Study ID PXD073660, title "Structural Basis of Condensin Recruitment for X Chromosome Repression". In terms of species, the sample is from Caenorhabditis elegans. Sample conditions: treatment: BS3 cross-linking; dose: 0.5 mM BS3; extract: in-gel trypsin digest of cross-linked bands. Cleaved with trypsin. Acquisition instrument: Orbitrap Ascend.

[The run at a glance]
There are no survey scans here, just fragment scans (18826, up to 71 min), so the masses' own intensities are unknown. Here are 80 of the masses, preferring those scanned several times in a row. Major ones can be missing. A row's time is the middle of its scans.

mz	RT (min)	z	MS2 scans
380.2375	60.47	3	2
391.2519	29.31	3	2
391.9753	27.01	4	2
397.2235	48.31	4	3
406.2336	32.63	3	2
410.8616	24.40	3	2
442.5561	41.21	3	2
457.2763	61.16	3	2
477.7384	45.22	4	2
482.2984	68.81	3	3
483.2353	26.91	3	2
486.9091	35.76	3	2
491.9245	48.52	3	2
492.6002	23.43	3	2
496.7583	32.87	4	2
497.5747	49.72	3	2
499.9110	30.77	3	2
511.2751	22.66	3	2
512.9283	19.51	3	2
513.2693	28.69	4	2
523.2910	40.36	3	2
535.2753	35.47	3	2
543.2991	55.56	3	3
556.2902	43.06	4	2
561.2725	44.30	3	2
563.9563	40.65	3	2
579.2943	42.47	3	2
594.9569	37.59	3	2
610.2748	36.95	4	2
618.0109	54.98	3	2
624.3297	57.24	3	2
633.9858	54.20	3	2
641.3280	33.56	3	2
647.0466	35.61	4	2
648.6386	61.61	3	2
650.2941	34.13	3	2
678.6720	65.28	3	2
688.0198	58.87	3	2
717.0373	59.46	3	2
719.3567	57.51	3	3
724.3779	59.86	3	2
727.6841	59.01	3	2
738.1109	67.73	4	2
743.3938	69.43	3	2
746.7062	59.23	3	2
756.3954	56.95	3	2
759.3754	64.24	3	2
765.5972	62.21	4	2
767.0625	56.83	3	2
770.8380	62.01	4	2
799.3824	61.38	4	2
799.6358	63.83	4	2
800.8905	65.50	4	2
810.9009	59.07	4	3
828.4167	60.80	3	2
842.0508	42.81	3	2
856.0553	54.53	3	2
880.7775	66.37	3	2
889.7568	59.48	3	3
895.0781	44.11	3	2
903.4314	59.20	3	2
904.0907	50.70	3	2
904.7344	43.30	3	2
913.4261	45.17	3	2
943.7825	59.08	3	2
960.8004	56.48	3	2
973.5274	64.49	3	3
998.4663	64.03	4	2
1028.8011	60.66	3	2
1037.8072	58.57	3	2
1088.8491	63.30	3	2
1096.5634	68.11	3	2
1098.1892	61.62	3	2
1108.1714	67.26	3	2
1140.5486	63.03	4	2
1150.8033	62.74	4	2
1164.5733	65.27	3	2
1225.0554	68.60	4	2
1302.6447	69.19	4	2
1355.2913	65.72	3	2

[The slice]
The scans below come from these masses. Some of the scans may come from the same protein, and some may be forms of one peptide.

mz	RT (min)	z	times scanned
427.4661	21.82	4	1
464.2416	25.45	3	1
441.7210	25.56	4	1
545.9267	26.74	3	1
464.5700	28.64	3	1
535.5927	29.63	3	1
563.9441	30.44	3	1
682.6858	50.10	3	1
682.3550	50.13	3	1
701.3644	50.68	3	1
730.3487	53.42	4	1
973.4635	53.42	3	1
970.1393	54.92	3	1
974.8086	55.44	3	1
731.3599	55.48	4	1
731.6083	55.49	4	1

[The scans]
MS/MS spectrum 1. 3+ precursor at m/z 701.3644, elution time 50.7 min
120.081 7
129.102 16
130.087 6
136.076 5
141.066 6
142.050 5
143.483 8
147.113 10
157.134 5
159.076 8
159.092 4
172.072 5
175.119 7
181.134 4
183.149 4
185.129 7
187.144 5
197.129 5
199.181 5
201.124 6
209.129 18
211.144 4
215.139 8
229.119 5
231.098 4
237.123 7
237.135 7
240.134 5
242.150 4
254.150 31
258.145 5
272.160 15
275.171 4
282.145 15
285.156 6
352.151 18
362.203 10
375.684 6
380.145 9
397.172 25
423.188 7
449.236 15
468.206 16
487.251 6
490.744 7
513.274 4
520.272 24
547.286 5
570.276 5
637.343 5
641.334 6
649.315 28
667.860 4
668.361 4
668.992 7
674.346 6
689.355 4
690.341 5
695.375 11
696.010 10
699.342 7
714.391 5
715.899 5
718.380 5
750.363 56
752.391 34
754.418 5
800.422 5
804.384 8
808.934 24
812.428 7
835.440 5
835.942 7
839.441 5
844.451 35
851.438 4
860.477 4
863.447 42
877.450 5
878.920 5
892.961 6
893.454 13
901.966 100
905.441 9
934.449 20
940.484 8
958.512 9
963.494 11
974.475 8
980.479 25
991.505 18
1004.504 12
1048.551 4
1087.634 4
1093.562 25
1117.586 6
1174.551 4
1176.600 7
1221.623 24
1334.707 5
Call: E[Carbamidomethyl]LDALNRELQLTEASSQK
Assignment confidence: 85%
Also possible: none
From: Mitotic chromosome and X-chromosome-associated protein mix-1 (mix-1, Q09591)
Fragment matches: 147.113 (y1), 275.171 (y2), 362.203 (y3), 449.236 (y4), 520.272 (y5), 649.315 (y6), 750.363 (y7), 375.684 (y7++), 863.447 (y8), 991.505 (y9), 695.375 (y12++), 752.391 (y13++), 808.934 (y14++), 844.451 (y15++), 901.966 (y16++), 958.512 (y17++), 129.102 (y1-H2O), 130.087 (y1-NH3), 258.145 (y2-NH3), 974.475 (y9-NH3), 487.251 (y9-H2O++), 800.422 (y14-NH3++), 835.440 (y15-H2O++), 835.942 (y15-NH3++), 892.961 (y16-H2O++), 893.454 (y16-NH3++), 282.145 (b2-H2O), 397.172 (b3-H2O), 468.206 (b4-H2O), 851.438 (b7-H2O), 980.479 (b8-H2O), 490.744 (b8-H2O++), 1093.562 (b9-H2O), 547.286 (b9-H2O++), 1221.623 (b10-H2O), 1334.707 (b11-H2O), 667.860 (b11-H2O++), 718.380 (b12-H2O++), 159.076 (a1), 272.160 (a2), 157.134 (int(AL-CO)), 185.129 (int(AL)), 187.144 (int(LT-CO)), 197.129 (int(LT-H2O)), 201.124 (int(LD-CO)), 215.139 (int(LT)), 229.119 (int(LD)), 231.098 (int(TE)), 242.150 (int(LQ)), 513.274 (int(LNRE)), 668.361 (b11-H2O++ isotope)

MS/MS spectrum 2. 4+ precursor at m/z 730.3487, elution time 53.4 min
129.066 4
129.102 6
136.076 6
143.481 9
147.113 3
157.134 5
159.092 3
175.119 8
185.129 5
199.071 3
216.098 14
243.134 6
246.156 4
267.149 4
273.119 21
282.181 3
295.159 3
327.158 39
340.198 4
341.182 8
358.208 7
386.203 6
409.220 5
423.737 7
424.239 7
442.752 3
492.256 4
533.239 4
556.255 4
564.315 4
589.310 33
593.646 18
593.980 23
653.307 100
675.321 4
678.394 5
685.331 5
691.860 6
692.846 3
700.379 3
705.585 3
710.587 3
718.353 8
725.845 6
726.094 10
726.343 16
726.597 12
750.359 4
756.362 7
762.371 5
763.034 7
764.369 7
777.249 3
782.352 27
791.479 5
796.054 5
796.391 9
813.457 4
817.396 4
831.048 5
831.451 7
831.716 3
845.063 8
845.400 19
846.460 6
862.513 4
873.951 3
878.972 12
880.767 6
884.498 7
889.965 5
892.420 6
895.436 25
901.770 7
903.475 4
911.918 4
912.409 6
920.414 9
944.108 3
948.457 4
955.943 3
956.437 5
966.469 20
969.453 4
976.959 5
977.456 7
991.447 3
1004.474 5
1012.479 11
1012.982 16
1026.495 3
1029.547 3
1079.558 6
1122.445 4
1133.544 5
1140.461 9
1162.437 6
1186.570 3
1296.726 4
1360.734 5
Call: TNGIMTGGYNDPGNKPALIALEPM[Oxidation]YAR and a potassium ion in place of a proton (+37.956 Da), position not fixed by the fragments
Assignment confidence: 90%
Also possible: none
From: Mitotic chromosome and X-chromosome-associated protein mix-1 (mix-1, Q09591)
Fragment matches: 175.119 (y1), 246.156 (y2), 409.220 (y3), 556.255 (y4), 653.307 (y5), 327.158 (y5++), 782.352 (y6), 895.436 (y7), 966.469 (y8), 1079.558 (y9), 1360.734 (y12), 878.972 (y16++), 845.063 (y23+++), 901.770 (y25+++), 216.098 (b2), 273.119 (b3), 386.203 (b4), 675.321 (b7), 1162.437 (b11), 920.414 (b18++), 976.959 (b19++), 1012.479 (b20++), 1133.544 (b22++), 492.256 (y4-CH4SO), 589.310 (y5-CH4SO), 295.159 (y5-CH4SO++), 718.353 (y6-CH4SO), 948.457 (y8-H2O), 1296.726 (y12-CH4SO), 199.071 (b2-NH3), 991.447 (b10-H2O), 358.208 (a4), 725.845 (precursor-H2O++++), 726.094 (precursor-NH3++++), 157.134 (int(AL-CO)), 185.129 (int(AL)), 243.134 (int(LE)), 282.181 (int(PAL)), 340.198 (int(NKP)), 136.076 (imm Y), 726.343 (precursor-NH3++++ isotope), 726.597 (precursor-NH3++++ 2nd isotope), 845.400 (y23+++ isotope), 977.456 (b19++ isotope), 1012.982 (b20++ isotope)

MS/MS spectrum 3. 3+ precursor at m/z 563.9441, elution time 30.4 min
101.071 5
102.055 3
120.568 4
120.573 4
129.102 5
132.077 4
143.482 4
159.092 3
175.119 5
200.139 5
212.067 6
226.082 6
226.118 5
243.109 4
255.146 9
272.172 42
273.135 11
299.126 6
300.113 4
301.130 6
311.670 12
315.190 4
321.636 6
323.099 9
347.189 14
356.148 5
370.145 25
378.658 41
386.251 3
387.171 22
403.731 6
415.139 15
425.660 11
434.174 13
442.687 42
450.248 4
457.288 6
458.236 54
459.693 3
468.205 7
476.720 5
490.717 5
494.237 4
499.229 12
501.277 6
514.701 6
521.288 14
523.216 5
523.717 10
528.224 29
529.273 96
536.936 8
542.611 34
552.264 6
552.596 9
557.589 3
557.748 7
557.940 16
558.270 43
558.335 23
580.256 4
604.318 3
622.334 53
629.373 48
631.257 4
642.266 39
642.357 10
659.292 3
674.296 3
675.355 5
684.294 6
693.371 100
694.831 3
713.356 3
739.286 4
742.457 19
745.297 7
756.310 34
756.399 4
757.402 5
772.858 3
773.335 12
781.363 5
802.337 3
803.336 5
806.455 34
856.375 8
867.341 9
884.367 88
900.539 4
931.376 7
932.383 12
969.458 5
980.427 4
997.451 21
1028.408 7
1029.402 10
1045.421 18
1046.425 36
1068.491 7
Call: C[Pyro-carbamidomethyl]RDLNNQLATAM[Oxidation]RK
Assignment confidence: 75%
Also possible: none
From: Mitotic chromosome and X-chromosome-associated protein mix-1 (mix-1, Q09591), if the peptide is right
Fragment matches: 450.248 (y3), 521.288 (y4), 622.334 (y5), 311.670 (y5++), 693.371 (y6), 347.189 (y6++), 806.455 (y7), 403.731 (y7++), 300.113 (b2), 415.139 (b3), 528.224 (b4), 642.266 (b5), 321.636 (b5++), 756.310 (b6), 378.658 (b6++), 884.367 (b7), 442.687 (b7++), 997.451 (b8), 499.229 (b8++), 1068.491 (b9), 129.102 (y1-H2O), 386.251 (y3-CH4SO), 457.288 (y4-CH4SO), 558.335 (y5-CH4SO), 604.318 (y5-H2O), 629.373 (y6-CH4SO), 675.355 (y6-H2O), 315.190 (y6-CH4SO++), 742.457 (y7-CH4SO), 739.286 (b6-NH3), 370.145 (b6-NH3++), 867.341 (b7-NH3), 434.174 (b7-NH3++), 980.427 (b8-NH3), 490.717 (b8-NH3++), 856.375 (a7), 969.458 (a8), 542.611 (precursor-CH4SO+++), 557.940 (precursor-H2O+++), 558.270 (precursor-NH3+++), 243.109 (int(NQ)), 101.071 (imm Q)

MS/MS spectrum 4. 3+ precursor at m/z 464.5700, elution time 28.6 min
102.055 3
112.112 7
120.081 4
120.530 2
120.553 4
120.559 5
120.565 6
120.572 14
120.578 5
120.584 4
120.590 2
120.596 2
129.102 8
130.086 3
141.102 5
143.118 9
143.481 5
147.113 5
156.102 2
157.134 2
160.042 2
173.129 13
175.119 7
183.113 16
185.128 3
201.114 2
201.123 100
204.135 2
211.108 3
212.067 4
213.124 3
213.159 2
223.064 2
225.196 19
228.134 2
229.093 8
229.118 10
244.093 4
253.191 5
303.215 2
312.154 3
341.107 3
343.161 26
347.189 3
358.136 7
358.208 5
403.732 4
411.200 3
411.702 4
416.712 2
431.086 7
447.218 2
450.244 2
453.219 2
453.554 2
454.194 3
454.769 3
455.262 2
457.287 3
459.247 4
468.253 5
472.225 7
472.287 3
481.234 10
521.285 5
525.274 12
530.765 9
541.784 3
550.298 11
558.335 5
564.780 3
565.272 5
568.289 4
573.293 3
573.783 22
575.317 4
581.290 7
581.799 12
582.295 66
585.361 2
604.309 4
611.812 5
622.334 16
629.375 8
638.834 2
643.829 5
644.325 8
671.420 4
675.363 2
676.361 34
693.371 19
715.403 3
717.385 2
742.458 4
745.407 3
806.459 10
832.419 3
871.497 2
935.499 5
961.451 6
Call: DLNNQ[Deamidated]LATAM[Oxidation]RK
Assignment confidence: 98%
Also possible: none
From: Mitotic chromosome and X-chromosome-associated protein mix-1 (mix-1, Q09591)
Fragment matches: 147.113 (y1), 303.215 (y2), 521.285 (y4), 622.334 (y5), 693.371 (y6), 347.189 (y6++), 806.459 (y7), 403.732 (y7++), 935.499 (y8), 468.253 (y8++), 525.274 (y9++), 582.295 (y10++), 638.834 (y11++), 229.118 (b2), 343.161 (b3), 129.102 (y1-H2O), 130.086 (y1-NH3), 457.287 (y4-CH4SO), 558.335 (y5-CH4SO), 629.375 (y6-CH4SO), 675.363 (y6-H2O), 742.458 (y7-CH4SO), 871.497 (y8-CH4SO), 459.247 (y8-H2O++), 550.298 (y10-CH4SO++), 573.293 (y10-H2O++), 573.783 (y10-NH3++), 211.108 (b2-H2O), 201.123 (a2), 157.134 (int(LA-CO)), 185.128 (int(LA)), 228.134 (int(LN)), 229.093 (int(NN)), 244.093 (int(NQ[Deamidated])), 358.136 (int(NNQ[Deamidated]))

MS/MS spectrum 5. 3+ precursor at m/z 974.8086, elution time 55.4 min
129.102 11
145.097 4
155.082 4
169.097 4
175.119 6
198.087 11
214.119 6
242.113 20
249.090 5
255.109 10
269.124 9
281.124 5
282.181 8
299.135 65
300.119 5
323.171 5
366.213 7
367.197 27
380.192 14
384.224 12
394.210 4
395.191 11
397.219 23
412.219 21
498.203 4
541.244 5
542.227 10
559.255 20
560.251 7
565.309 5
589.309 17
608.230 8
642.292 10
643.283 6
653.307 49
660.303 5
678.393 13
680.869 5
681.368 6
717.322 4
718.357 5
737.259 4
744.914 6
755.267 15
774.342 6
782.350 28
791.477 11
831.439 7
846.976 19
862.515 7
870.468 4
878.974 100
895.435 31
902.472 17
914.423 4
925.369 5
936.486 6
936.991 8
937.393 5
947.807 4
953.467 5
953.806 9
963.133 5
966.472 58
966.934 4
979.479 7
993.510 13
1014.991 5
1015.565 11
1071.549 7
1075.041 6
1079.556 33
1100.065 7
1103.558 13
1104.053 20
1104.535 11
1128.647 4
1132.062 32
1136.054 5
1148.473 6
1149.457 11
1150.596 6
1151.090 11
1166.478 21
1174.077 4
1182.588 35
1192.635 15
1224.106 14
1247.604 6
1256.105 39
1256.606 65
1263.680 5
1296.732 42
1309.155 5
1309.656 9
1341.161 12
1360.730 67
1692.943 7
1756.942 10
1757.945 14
Call: no peptide assigned

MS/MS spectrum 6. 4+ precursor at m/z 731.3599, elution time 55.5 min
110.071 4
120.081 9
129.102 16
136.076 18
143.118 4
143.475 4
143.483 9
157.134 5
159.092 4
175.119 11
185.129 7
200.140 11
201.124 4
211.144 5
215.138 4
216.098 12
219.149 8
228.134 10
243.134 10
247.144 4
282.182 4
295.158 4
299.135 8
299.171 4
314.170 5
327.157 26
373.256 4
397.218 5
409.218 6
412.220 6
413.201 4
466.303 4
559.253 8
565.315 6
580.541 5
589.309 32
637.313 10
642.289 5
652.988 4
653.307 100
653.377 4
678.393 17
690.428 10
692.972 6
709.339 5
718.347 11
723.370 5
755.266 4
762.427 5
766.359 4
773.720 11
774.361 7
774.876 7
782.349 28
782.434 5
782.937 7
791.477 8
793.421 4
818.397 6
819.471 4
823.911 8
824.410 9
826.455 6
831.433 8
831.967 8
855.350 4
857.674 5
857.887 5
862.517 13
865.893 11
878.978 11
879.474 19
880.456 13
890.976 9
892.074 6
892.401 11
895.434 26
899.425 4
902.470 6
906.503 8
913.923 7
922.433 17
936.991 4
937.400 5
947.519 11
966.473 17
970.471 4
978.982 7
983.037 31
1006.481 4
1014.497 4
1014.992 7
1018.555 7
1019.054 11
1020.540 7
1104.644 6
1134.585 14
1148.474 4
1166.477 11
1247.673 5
Call: unknown

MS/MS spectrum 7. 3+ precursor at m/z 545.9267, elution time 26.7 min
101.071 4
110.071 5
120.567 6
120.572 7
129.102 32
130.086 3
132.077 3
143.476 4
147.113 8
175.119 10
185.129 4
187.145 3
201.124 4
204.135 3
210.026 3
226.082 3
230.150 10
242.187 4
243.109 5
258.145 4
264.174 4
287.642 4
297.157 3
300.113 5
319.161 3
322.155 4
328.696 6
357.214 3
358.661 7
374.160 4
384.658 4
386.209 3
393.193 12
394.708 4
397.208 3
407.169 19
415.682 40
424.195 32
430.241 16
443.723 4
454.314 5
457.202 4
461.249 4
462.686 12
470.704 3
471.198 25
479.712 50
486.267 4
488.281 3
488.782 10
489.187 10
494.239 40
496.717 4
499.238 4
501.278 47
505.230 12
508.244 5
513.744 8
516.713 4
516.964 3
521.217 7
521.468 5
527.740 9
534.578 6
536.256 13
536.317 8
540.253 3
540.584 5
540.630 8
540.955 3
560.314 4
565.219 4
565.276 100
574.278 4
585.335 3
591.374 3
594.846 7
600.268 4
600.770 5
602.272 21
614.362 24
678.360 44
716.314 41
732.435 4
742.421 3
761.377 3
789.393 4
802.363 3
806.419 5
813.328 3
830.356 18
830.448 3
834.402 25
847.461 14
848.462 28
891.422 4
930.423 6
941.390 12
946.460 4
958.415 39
Call: [Carbamidomethyl]-C[Carbamidomethyl]RDLNNQLATAM[Oxidation]R
Assignment confidence: 40%
Also possible: C[Carbamidomethyl]RD[Carbamidomethyl]LNNQLATAM[Oxidation]R (prob. 25%)
From: Mitotic chromosome and X-chromosome-associated protein mix-1 (mix-1, Q09591), if the peptide is right
Fragment matches under the best match: 175.119 (y1), 322.155 (y2), 393.193 (y3), 494.239 (y4), 565.276 (y5), 678.360 (y6), 806.419 (y7), 374.160 (b2), 489.187 (b3), 602.272 (b4), 716.314 (b5), 358.661 (b5++), 830.356 (b6), 415.682 (b6++), 958.415 (b7), 479.712 (b7++), 536.256 (b8++), 430.241 (y4-CH4SO), 501.278 (y5-CH4SO), 614.362 (y6-CH4SO), 742.421 (y7-CH4SO), 789.393 (y7-NH3), 394.708 (y7-H2O++), 813.328 (b6-NH3), 407.169 (b6-NH3++), 941.390 (b7-NH3), 470.704 (b7-H2O++), 471.198 (b7-NH3++), 527.740 (b8-NH3++), 574.278 (a4), 802.363 (a6), 930.423 (a7), 540.253 (precursor-NH3+++), 185.129 (int(LA)), 243.109 (int(NQ)), 357.214 (int(LATA)), 457.202 (int(DLNN)), 101.071 (imm Q), 540.584 (precursor-NH3+++ isotope)

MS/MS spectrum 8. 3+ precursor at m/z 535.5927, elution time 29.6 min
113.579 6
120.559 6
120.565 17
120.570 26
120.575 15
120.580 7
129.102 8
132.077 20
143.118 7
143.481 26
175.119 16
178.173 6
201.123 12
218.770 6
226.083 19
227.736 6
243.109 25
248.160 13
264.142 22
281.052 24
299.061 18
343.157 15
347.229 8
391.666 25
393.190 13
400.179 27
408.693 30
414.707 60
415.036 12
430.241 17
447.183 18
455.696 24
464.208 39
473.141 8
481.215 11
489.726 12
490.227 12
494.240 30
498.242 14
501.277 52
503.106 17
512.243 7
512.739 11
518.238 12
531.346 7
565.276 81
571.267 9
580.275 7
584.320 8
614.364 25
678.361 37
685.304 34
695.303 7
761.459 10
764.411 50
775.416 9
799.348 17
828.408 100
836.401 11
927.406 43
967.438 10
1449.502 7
Call: [Delta:H(2)C(2)]-C[Carbamidomethyl]RDLNNQLATAM[Oxidation]R
Assignment confidence: 70%
Also possible: none
From: Mitotic chromosome and X-chromosome-associated protein mix-1 (mix-1, Q09591), if the peptide is right
Fragment matches: 175.119 (y1), 393.190 (y3), 494.240 (y4), 565.276 (y5), 678.361 (y6), 343.157 (b2), 571.267 (b4), 685.304 (b5), 799.348 (b6), 400.179 (b6++), 927.406 (b7), 464.208 (b7++), 430.241 (y4-CH4SO), 501.277 (y5-CH4SO), 614.364 (y6-CH4SO), 391.666 (b6-NH3++), 455.696 (b7-NH3++), 512.243 (b8-NH3++)

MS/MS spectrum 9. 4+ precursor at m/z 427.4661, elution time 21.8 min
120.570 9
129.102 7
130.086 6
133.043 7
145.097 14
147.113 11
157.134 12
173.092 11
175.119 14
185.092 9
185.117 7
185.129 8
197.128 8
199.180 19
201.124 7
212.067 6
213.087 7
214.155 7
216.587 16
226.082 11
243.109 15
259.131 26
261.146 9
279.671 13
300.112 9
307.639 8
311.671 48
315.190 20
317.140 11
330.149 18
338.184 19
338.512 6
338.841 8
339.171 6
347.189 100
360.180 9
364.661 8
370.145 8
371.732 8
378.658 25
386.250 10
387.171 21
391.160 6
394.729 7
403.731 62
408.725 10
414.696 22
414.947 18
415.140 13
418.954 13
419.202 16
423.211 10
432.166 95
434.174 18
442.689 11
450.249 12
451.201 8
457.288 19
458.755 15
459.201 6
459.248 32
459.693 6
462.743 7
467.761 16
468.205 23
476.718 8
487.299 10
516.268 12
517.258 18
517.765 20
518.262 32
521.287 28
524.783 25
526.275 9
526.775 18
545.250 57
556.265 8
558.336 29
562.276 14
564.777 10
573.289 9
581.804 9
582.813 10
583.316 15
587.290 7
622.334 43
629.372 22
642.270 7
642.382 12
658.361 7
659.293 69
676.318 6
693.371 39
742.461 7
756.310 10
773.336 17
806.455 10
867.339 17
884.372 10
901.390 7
Relative to scan 4, the neutral mass is about 315.15 Da heavier. Shared peaks include scan 4's y1, y4, y5, y6, y6++, y7 and y7++.
Call: C[Carbamidomethyl]RDLNNQLATAM[Oxidation]RK
Assignment confidence: 99%
Also possible: none
From: Mitotic chromosome and X-chromosome-associated protein mix-1 (mix-1, Q09591)
Fragment matches: 147.113 (y1), 450.249 (y3), 521.287 (y4), 261.146 (y4++), 622.334 (y5), 311.671 (y5++), 693.371 (y6), 347.189 (y6++), 806.455 (y7), 403.731 (y7++), 467.761 (y8++), 524.783 (y9++), 581.804 (y10++), 317.140 (b2), 432.166 (b3), 216.587 (b3++), 545.250 (b4), 659.293 (b5), 330.149 (b5++), 773.336 (b6), 387.171 (b6++), 901.390 (b7), 451.201 (b7++), 129.102 (y1-H2O), 130.086 (y1-NH3), 386.250 (y3-CH4SO), 457.288 (y4-CH4SO), 558.336 (y5-CH4SO), 279.671 (y5-CH4SO++), 629.372 (y6-CH4SO), 315.190 (y6-CH4SO++), 338.184 (y6-H2O++), 742.461 (y7-CH4SO), 371.732 (y7-CH4SO++), 394.729 (y7-H2O++), 458.755 (y8-H2O++), 459.248 (y8-NH3++), 573.289 (y10-NH3++), 300.112 (b2-NH3), 415.140 (b3-NH3), 642.270 (b5-NH3), 756.310 (b6-NH3), 378.658 (b6-NH3++), 884.372 (b7-NH3), 442.689 (b7-NH3++), 133.043 (a1), 517.258 (a4), 423.211 (precursor-NH3++++), 145.097 (int(AT-CO)), 157.134 (int(LA-CO)), 173.092 (int(AT)), 185.129 (int(LA)), 243.109 (int(NQ))

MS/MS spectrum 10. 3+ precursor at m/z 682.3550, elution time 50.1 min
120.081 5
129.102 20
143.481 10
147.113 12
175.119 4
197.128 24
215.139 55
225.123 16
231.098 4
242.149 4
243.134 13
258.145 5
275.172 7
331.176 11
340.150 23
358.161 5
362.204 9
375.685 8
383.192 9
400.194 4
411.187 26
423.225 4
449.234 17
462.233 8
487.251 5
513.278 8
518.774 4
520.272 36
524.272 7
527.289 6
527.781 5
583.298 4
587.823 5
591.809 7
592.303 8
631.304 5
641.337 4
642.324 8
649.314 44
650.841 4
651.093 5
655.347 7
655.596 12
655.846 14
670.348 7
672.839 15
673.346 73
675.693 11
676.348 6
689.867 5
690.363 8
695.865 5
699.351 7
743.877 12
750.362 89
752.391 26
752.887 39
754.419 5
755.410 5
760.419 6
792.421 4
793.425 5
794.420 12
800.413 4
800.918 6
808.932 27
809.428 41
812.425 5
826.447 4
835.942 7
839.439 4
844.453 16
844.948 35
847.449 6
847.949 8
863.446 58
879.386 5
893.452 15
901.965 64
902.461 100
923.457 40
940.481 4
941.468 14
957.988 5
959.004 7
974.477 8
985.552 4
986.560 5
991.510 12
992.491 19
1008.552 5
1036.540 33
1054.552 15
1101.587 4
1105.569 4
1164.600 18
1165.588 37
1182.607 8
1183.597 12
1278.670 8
Compared with scan 1, this peptide measures about 57.03 Da lighter. The peaks in common include that scan's y7, y7++, y8, y9, y13++, y14++, y15++ and y16++.
Call: ELDALNRELQLTEASSQK
Assignment confidence: 99%
Also possible: none
From: Mitotic chromosome and X-chromosome-associated protein mix-1 (mix-1, Q09591)
Fragment matches: 147.113 (y1), 275.172 (y2), 362.204 (y3), 449.234 (y4), 225.123 (y4++), 520.272 (y5), 649.314 (y6), 750.362 (y7), 375.685 (y7++), 863.446 (y8), 991.510 (y9), 752.391 (y13++), 808.932 (y14++), 844.453 (y15++), 901.965 (y16++), 243.134 (b2), 358.161 (b3), 812.425 (b7), 941.468 (b8), 1054.552 (b9), 527.781 (b9++), 1182.607 (b10), 591.809 (b10++), 129.102 (y1-H2O), 258.145 (y2-NH3), 631.304 (y6-H2O), 423.225 (y8-H2O++), 974.477 (y9-NH3), 487.251 (y9-H2O++), 743.877 (y13-NH3++), 800.413 (y14-NH3++), 835.942 (y15-NH3++), 893.452 (y16-NH3++), 340.150 (b3-H2O), 411.187 (b4-H2O), 524.272 (b5-H2O), 794.420 (b7-H2O), 923.457 (b8-H2O), 462.233 (b8-H2O++), 1036.540 (b9-H2O), 518.774 (b9-H2O++), 1164.600 (b10-H2O), 1165.588 (b10-NH3), 583.298 (b10-NH3++), 1278.670 (b11-NH3), 689.867 (b12-H2O++), 690.363 (b12-NH3++), 215.139 (a2), 676.348 (precursor-H2O+++), 231.098 (int(TE)), 242.149 (int(LQ)), 400.194 (int(NRE)), 513.278 (int(LNRE)), 752.887 (y13++ isotope), 800.918 (y14-NH3++ isotope), 809.428 (y14++ isotope), 902.461 (y16++ isotope)

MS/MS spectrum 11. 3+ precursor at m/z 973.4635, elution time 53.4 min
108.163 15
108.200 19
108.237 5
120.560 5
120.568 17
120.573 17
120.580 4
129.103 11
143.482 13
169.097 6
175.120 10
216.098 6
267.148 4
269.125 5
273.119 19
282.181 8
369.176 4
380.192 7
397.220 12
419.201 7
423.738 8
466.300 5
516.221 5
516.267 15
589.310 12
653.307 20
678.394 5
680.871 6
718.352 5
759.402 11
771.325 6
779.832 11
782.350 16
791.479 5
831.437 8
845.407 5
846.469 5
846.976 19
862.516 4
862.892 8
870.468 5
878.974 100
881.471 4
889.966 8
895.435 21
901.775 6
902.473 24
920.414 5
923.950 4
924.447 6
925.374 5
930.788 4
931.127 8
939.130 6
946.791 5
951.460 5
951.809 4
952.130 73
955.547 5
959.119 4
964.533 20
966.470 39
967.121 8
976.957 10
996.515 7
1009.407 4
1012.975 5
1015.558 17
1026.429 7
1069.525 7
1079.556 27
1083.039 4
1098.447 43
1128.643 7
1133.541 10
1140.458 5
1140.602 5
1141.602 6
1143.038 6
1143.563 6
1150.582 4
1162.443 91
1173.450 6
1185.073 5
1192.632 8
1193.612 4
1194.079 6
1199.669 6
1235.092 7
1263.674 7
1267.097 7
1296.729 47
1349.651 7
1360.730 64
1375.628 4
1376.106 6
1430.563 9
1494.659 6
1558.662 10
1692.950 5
The same neutral mass as scan 2, at another charge and at about the same time. The peaks in common include that scan's y1, y5, y6, y7, y8, y9, y12 and y16++.
Call: TNGIMTGGYNDPGNKPALIALEPM[Oxidation]YAR and a potassium ion in place of a proton (+37.956 Da), position not fixed by the fragments
Assignment confidence: 85%
Also possible: none
From: Mitotic chromosome and X-chromosome-associated protein mix-1 (mix-1, Q09591)
Fragment matches: 175.120 (y1), 653.307 (y5), 782.350 (y6), 895.435 (y7), 966.470 (y8), 1079.556 (y9), 1192.632 (y10), 1263.674 (y11), 1360.730 (y12), 680.871 (y12++), 878.974 (y16++), 1267.097 (y23++), 216.098 (b2), 273.119 (b3), 1162.443 (b11), 1430.563 (b14), 1558.662 (b15), 779.832 (b15++), 920.414 (b18++), 976.957 (b19++), 1133.541 (b22++), 589.310 (y5-CH4SO), 718.352 (y6-CH4SO), 831.437 (y7-CH4SO), 902.473 (y8-CH4SO), 1015.558 (y9-CH4SO), 1128.643 (y10-CH4SO), 1296.729 (y12-CH4SO), 1692.950 (y16-CH4SO), 846.976 (y16-CH4SO++), 870.468 (y16-NH3++), 1235.092 (y23-CH4SO++), 369.176 (b4-NH3), 952.130 (precursor-CH4SO+++), 169.097 (int(PA)), 269.125 (int(PGN)), 282.181 (int(PAL)), 397.220 (int(PGNK)), 466.300 (int(PALIA))

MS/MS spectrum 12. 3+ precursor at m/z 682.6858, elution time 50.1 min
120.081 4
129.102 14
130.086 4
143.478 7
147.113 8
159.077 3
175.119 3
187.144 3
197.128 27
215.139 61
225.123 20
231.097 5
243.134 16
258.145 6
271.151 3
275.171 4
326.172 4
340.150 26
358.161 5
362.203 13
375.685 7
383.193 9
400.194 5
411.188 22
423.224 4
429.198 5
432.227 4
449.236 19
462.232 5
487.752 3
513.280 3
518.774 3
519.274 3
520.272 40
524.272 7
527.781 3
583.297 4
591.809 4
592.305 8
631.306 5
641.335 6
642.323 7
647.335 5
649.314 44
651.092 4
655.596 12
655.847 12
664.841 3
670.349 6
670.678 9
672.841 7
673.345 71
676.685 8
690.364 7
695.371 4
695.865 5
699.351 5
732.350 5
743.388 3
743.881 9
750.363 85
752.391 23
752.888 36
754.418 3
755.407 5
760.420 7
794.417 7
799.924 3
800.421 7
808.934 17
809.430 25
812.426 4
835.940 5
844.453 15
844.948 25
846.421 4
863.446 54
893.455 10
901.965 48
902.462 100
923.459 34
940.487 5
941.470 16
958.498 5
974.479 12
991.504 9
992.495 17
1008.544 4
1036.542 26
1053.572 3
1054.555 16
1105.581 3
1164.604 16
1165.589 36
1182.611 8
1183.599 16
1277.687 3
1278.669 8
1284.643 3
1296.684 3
Call: ELDALNRELQLTEASSQK at M+1
Assignment confidence: 65%
Also possible: ELDALNRELQ[Deamidated]LTEASSQK (prob. 25%)
From: Mitotic chromosome and X-chromosome-associated protein mix-1 (mix-1, Q09591)
Fragment matches under the best match: 147.113 (y1), 275.171 (y2), 362.203 (y3), 449.236 (y4), 225.123 (y4++), 520.272 (y5), 649.314 (y6), 750.363 (y7), 375.685 (y7++), 863.446 (y8), 432.227 (y8++), 991.504 (y9), 695.371 (y12++), 752.391 (y13++), 808.934 (y14++), 844.453 (y15++), 901.965 (y16++), 243.134 (b2), 358.161 (b3), 429.198 (b4), 812.426 (b7), 941.470 (b8), 1054.555 (b9), 527.781 (b9++), 1182.611 (b10), 591.809 (b10++), 129.102 (y1-H2O), 130.086 (y1-NH3), 258.145 (y2-NH3), 631.306 (y6-H2O), 732.350 (y7-H2O), 846.421 (y8-NH3), 423.224 (y8-H2O++), 974.479 (y9-NH3), 743.388 (y13-H2O++), 743.881 (y13-NH3++), 799.924 (y14-H2O++), 800.421 (y14-NH3++), 835.940 (y15-NH3++), 893.455 (y16-NH3++), 340.150 (b3-H2O), 411.188 (b4-H2O), 524.272 (b5-H2O), 794.417 (b7-H2O), 923.459 (b8-H2O), 462.232 (b8-H2O++), 1036.542 (b9-H2O), 518.774 (b9-H2O++), 1164.604 (b10-H2O), 1165.589 (b10-NH3), 583.297 (b10-NH3++), 1277.687 (b11-H2O), 1278.669 (b11-NH3), 690.364 (b12-NH3++), 215.139 (a2), 676.685 (precursor-NH3+++), 159.077 (int(AS)), 231.097 (int(TE)), 271.151 (int(NR)), 400.194 (int(NRE)), 513.280 (int(LNRE)), 519.274 (b9-H2O++ isotope), 592.305 (b10++ isotope), 752.888 (y13++ isotope), 809.430 (y14++ isotope), 844.948 (y15++ isotope), 902.462 (y16++ isotope)

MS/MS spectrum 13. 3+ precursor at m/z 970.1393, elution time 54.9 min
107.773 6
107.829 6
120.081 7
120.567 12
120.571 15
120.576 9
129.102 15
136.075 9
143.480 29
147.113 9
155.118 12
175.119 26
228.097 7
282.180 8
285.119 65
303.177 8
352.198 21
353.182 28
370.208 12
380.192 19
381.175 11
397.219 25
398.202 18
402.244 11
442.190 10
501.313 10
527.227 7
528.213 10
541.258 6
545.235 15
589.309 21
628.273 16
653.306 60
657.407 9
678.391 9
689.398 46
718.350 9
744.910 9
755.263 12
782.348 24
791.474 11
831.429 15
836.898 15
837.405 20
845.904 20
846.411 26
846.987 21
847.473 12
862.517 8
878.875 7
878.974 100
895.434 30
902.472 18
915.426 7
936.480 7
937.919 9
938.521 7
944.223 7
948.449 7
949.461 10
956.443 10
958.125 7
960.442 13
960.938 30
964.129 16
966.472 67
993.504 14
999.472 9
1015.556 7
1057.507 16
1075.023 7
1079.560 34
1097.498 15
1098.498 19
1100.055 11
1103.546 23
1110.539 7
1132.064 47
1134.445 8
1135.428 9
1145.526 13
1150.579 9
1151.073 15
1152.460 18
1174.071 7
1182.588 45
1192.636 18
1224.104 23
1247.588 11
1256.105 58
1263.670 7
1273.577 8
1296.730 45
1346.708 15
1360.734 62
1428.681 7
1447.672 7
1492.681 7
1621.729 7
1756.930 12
Relative to scan 2, this peptide measures about 9.97 Da lighter. The peaks in common include scan 2's y1, y5, y6, y7, y8, y9, y12 and y16++. Shifted by that mass, divided by the ion's charge: scan 2's b11 to 1152.460, b18++ to 915.426.
Call: T[Formyl]NGIMTGGYNDPGNKPALIALEPM[Oxidation]YAR
Assignment confidence: 65%
Also possible: [Formyl]-TNGIMTGGYNDPGNKPALIALEPM[Oxidation]YAR (prob. 10%)
From: Mitotic chromosome and X-chromosome-associated protein mix-1 (mix-1, Q09591), if the peptide is right
Fragment matches under the best match: 175.119 (y1), 653.306 (y5), 782.348 (y6), 895.434 (y7), 966.472 (y8), 1079.560 (y9), 1192.636 (y10), 1263.670 (y11), 1360.734 (y12), 744.910 (y13++), 1756.930 (y16), 878.974 (y16++), 936.480 (y17++), 993.504 (y18++), 1075.023 (y19++), 1103.546 (y20++), 1132.064 (y21++), 1182.588 (y22++), 545.235 (b5), 1152.460 (b11), 915.426 (b18++), 589.309 (y5-CH4SO), 718.350 (y6-CH4SO), 831.429 (y7-CH4SO), 902.472 (y8-CH4SO), 948.449 (y8-H2O), 949.461 (y8-NH3), 1015.556 (y9-CH4SO), 1296.730 (y12-CH4SO), 1100.055 (y21-CH4SO++), 1150.579 (y22-CH4SO++), 1174.071 (y22-NH3++), 527.227 (b5-H2O), 528.213 (b5-NH3), 628.273 (b6-H2O), 1134.445 (b11-H2O), 1135.428 (b11-NH3), 964.129 (precursor-H2O+++), 282.180 (int(PAL)), 397.219 (int(PGNK)), 136.075 (imm Y), 1151.073 (y22-CH4SO++ isotope)

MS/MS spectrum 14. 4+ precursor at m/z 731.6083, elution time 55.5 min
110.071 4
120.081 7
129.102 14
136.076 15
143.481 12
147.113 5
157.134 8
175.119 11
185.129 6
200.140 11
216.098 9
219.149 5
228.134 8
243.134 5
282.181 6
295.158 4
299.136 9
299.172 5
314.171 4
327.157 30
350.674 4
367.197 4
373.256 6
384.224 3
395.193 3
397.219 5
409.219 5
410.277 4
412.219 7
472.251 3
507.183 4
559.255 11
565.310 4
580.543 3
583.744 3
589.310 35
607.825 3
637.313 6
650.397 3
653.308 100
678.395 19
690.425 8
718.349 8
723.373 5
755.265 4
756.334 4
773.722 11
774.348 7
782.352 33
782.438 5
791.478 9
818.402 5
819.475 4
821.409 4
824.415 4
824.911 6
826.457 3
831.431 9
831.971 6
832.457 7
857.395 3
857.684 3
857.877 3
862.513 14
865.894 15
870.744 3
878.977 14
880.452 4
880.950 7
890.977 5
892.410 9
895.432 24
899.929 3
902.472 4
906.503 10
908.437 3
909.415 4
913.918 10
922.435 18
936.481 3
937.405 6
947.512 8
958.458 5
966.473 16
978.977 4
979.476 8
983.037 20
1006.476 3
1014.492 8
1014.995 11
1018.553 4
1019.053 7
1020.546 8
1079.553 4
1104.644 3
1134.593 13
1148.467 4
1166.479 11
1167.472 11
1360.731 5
Call: not identified

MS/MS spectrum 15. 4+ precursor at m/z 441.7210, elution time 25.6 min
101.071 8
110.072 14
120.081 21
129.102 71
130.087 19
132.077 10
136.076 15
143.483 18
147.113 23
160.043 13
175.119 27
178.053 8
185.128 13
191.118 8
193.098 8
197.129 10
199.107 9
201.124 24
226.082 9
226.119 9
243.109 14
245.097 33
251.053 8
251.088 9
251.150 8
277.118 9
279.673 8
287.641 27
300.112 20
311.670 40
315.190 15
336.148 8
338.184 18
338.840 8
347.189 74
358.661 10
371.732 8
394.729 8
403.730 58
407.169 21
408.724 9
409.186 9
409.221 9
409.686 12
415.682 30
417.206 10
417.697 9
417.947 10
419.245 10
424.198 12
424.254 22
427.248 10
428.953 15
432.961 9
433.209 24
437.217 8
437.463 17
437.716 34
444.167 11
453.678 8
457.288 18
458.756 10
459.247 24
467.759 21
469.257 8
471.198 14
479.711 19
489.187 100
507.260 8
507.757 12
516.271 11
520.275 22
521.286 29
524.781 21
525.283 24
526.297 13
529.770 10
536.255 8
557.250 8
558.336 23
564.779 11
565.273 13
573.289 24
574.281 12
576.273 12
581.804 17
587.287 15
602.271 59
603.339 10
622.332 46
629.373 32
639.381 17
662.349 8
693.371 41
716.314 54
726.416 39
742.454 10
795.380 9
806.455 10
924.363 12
Call: C[Carbamidomethyl]RD[Carbamidomethyl]LNNQLATAM[Oxidation]RK
Assignment confidence: 40%
Also possible: [Carbamidomethyl]-C[Carbamidomethyl]RDLNNQLATAM[Oxidation]RK (prob. 35%)
From: Mitotic chromosome and X-chromosome-associated protein mix-1 (mix-1, Q09591), if the peptide is right
Fragment matches under the best match: 147.113 (y1), 521.286 (y4), 622.332 (y5), 311.670 (y5++), 693.371 (y6), 347.189 (y6++), 806.455 (y7), 403.730 (y7++), 467.759 (y8++), 524.781 (y9++), 581.804 (y10++), 489.187 (b3), 245.097 (b3++), 602.271 (b4), 716.314 (b5), 358.661 (b5++), 415.682 (b6++), 479.711 (b7++), 536.255 (b8++), 129.102 (y1-H2O), 130.087 (y1-NH3), 457.288 (y4-CH4SO), 558.336 (y5-CH4SO), 279.673 (y5-CH4SO++), 629.373 (y6-CH4SO), 315.190 (y6-CH4SO++), 338.184 (y6-H2O++), 742.454 (y7-CH4SO), 371.732 (y7-CH4SO++), 394.729 (y7-H2O++), 458.756 (y8-H2O++), 459.247 (y8-NH3++), 516.271 (y9-NH3++), 573.289 (y10-NH3++), 300.112 (b2-NH3), 407.169 (b6-NH3++), 471.198 (b7-NH3++), 437.217 (precursor-H2O++++), 437.463 (precursor-NH3++++), 185.128 (int(LA)), 243.109 (int(NQ)), 101.071 (imm Q), 437.716 (precursor-NH3++++ isotope), 525.283 (y9++ isotope)

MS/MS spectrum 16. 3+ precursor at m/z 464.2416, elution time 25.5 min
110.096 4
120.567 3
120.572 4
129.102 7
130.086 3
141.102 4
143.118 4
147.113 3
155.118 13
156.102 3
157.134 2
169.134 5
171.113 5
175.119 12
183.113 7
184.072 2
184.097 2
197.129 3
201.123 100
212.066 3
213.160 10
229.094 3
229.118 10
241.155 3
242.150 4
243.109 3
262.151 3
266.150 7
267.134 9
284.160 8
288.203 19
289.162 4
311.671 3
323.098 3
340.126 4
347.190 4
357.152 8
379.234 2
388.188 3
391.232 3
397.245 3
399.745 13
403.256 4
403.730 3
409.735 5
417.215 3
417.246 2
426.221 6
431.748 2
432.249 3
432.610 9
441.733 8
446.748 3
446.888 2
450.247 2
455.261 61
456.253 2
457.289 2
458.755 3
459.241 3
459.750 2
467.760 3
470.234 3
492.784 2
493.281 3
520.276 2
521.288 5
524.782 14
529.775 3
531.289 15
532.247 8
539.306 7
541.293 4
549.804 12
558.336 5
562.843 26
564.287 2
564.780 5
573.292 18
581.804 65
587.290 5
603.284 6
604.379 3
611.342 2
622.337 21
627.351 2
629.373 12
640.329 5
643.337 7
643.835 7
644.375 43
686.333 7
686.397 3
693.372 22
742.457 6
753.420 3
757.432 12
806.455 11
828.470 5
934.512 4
Relative to scan 4, the neutral mass is about 0.99 Da lighter. Shared peaks include scan 4's b2, y1, y4, y5, y6, y6++, y7 and y7++. Shifted by that mass, divided by the ion's charge: scan 4's y8 to 934.512, y8++ to 467.760, y9++ to 524.782, y10++ to 581.804.
Call: DLNNQLATAM[Oxidation]RK
Assignment confidence: 99%
Also possible: none
From: Mitotic chromosome and X-chromosome-associated protein mix-1 (mix-1, Q09591)
Fragment matches: 147.113 (y1), 450.247 (y3), 521.288 (y4), 622.337 (y5), 311.671 (y5++), 693.372 (y6), 347.190 (y6++), 806.455 (y7), 403.730 (y7++), 934.512 (y8), 467.760 (y8++), 524.782 (y9++), 581.804 (y10++), 229.118 (b2), 129.102 (y1-H2O), 130.086 (y1-NH3), 457.289 (y4-CH4SO), 558.336 (y5-CH4SO), 629.373 (y6-CH4SO), 742.457 (y7-CH4SO), 458.755 (y8-H2O++), 492.784 (y9-CH4SO++), 549.804 (y10-CH4SO++), 573.292 (y10-NH3++), 201.123 (a2), 357.152 (int(NNQ)), 470.234 (int(LNNQ)), 493.281 (y9-CH4SO++ isotope)

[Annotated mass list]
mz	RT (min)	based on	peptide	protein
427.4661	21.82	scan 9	C[Carbamidomethyl]RDLNNQLATAM[Oxidation]RK	mix-1
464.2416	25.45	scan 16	DLNNQLATAM[Oxidation]RK	mix-1
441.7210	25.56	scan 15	C[Carbamidomethyl]RD[Carbamidomethyl]LNNQLATAM[Oxidation]RK (only a guess)	mix-1, if the peptide is right
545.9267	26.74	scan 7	[Carbamidomethyl]-C[Carbamidomethyl]RDLNNQLATAM[Oxidation]R (only a guess)	mix-1, if the peptide is right
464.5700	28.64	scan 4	DLNNQ[Deamidated]LATAM[Oxidation]RK	mix-1
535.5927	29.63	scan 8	[Delta:H(2)C(2)]-C[Carbamidomethyl]RDLNNQLATAM[Oxidation]R (uncertain)	mix-1, if the peptide is right
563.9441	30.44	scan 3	C[Pyro-carbamidomethyl]RDLNNQLATAM[Oxidation]RK (uncertain)	mix-1, if the peptide is right
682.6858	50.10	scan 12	ELDALNRELQLTEASSQK at M+1 (uncertain)	mix-1
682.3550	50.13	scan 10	ELDALNRELQLTEASSQK	mix-1
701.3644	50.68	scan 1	E[Carbamidomethyl]LDALNRELQLTEASSQK	mix-1
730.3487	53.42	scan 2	TNGIMTGGYNDPGNKPALIALEPM[Oxidation]YAR, carrying a potassium ion in place of a proton (+37.956 Da) at an undetermined site	mix-1
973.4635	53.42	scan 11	TNGIMTGGYNDPGNKPALIALEPM[Oxidation]YAR with a potassium ion in place of a proton (+37.956 Da); the site is not settled	mix-1
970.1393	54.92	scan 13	T[Formyl]NGIMTGGYNDPGNKPALIALEPM[Oxidation]YAR (uncertain)	mix-1, if the peptide is right
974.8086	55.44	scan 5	unlabelled	-
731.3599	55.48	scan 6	unlabelled	-
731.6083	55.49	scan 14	unlabelled	-

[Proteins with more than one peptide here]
- Scans 1, 2, 4, 9, 10, 11, 12 and 16: 4 peptides of Mitotic chromosome and X-chromosome-associated protein mix-1 (mix-1, Q09591). These scans cover residues 673-699 and 709-740 of its 1244 residues. Scans 3, 7, 8, 13 and 15 may belong here too.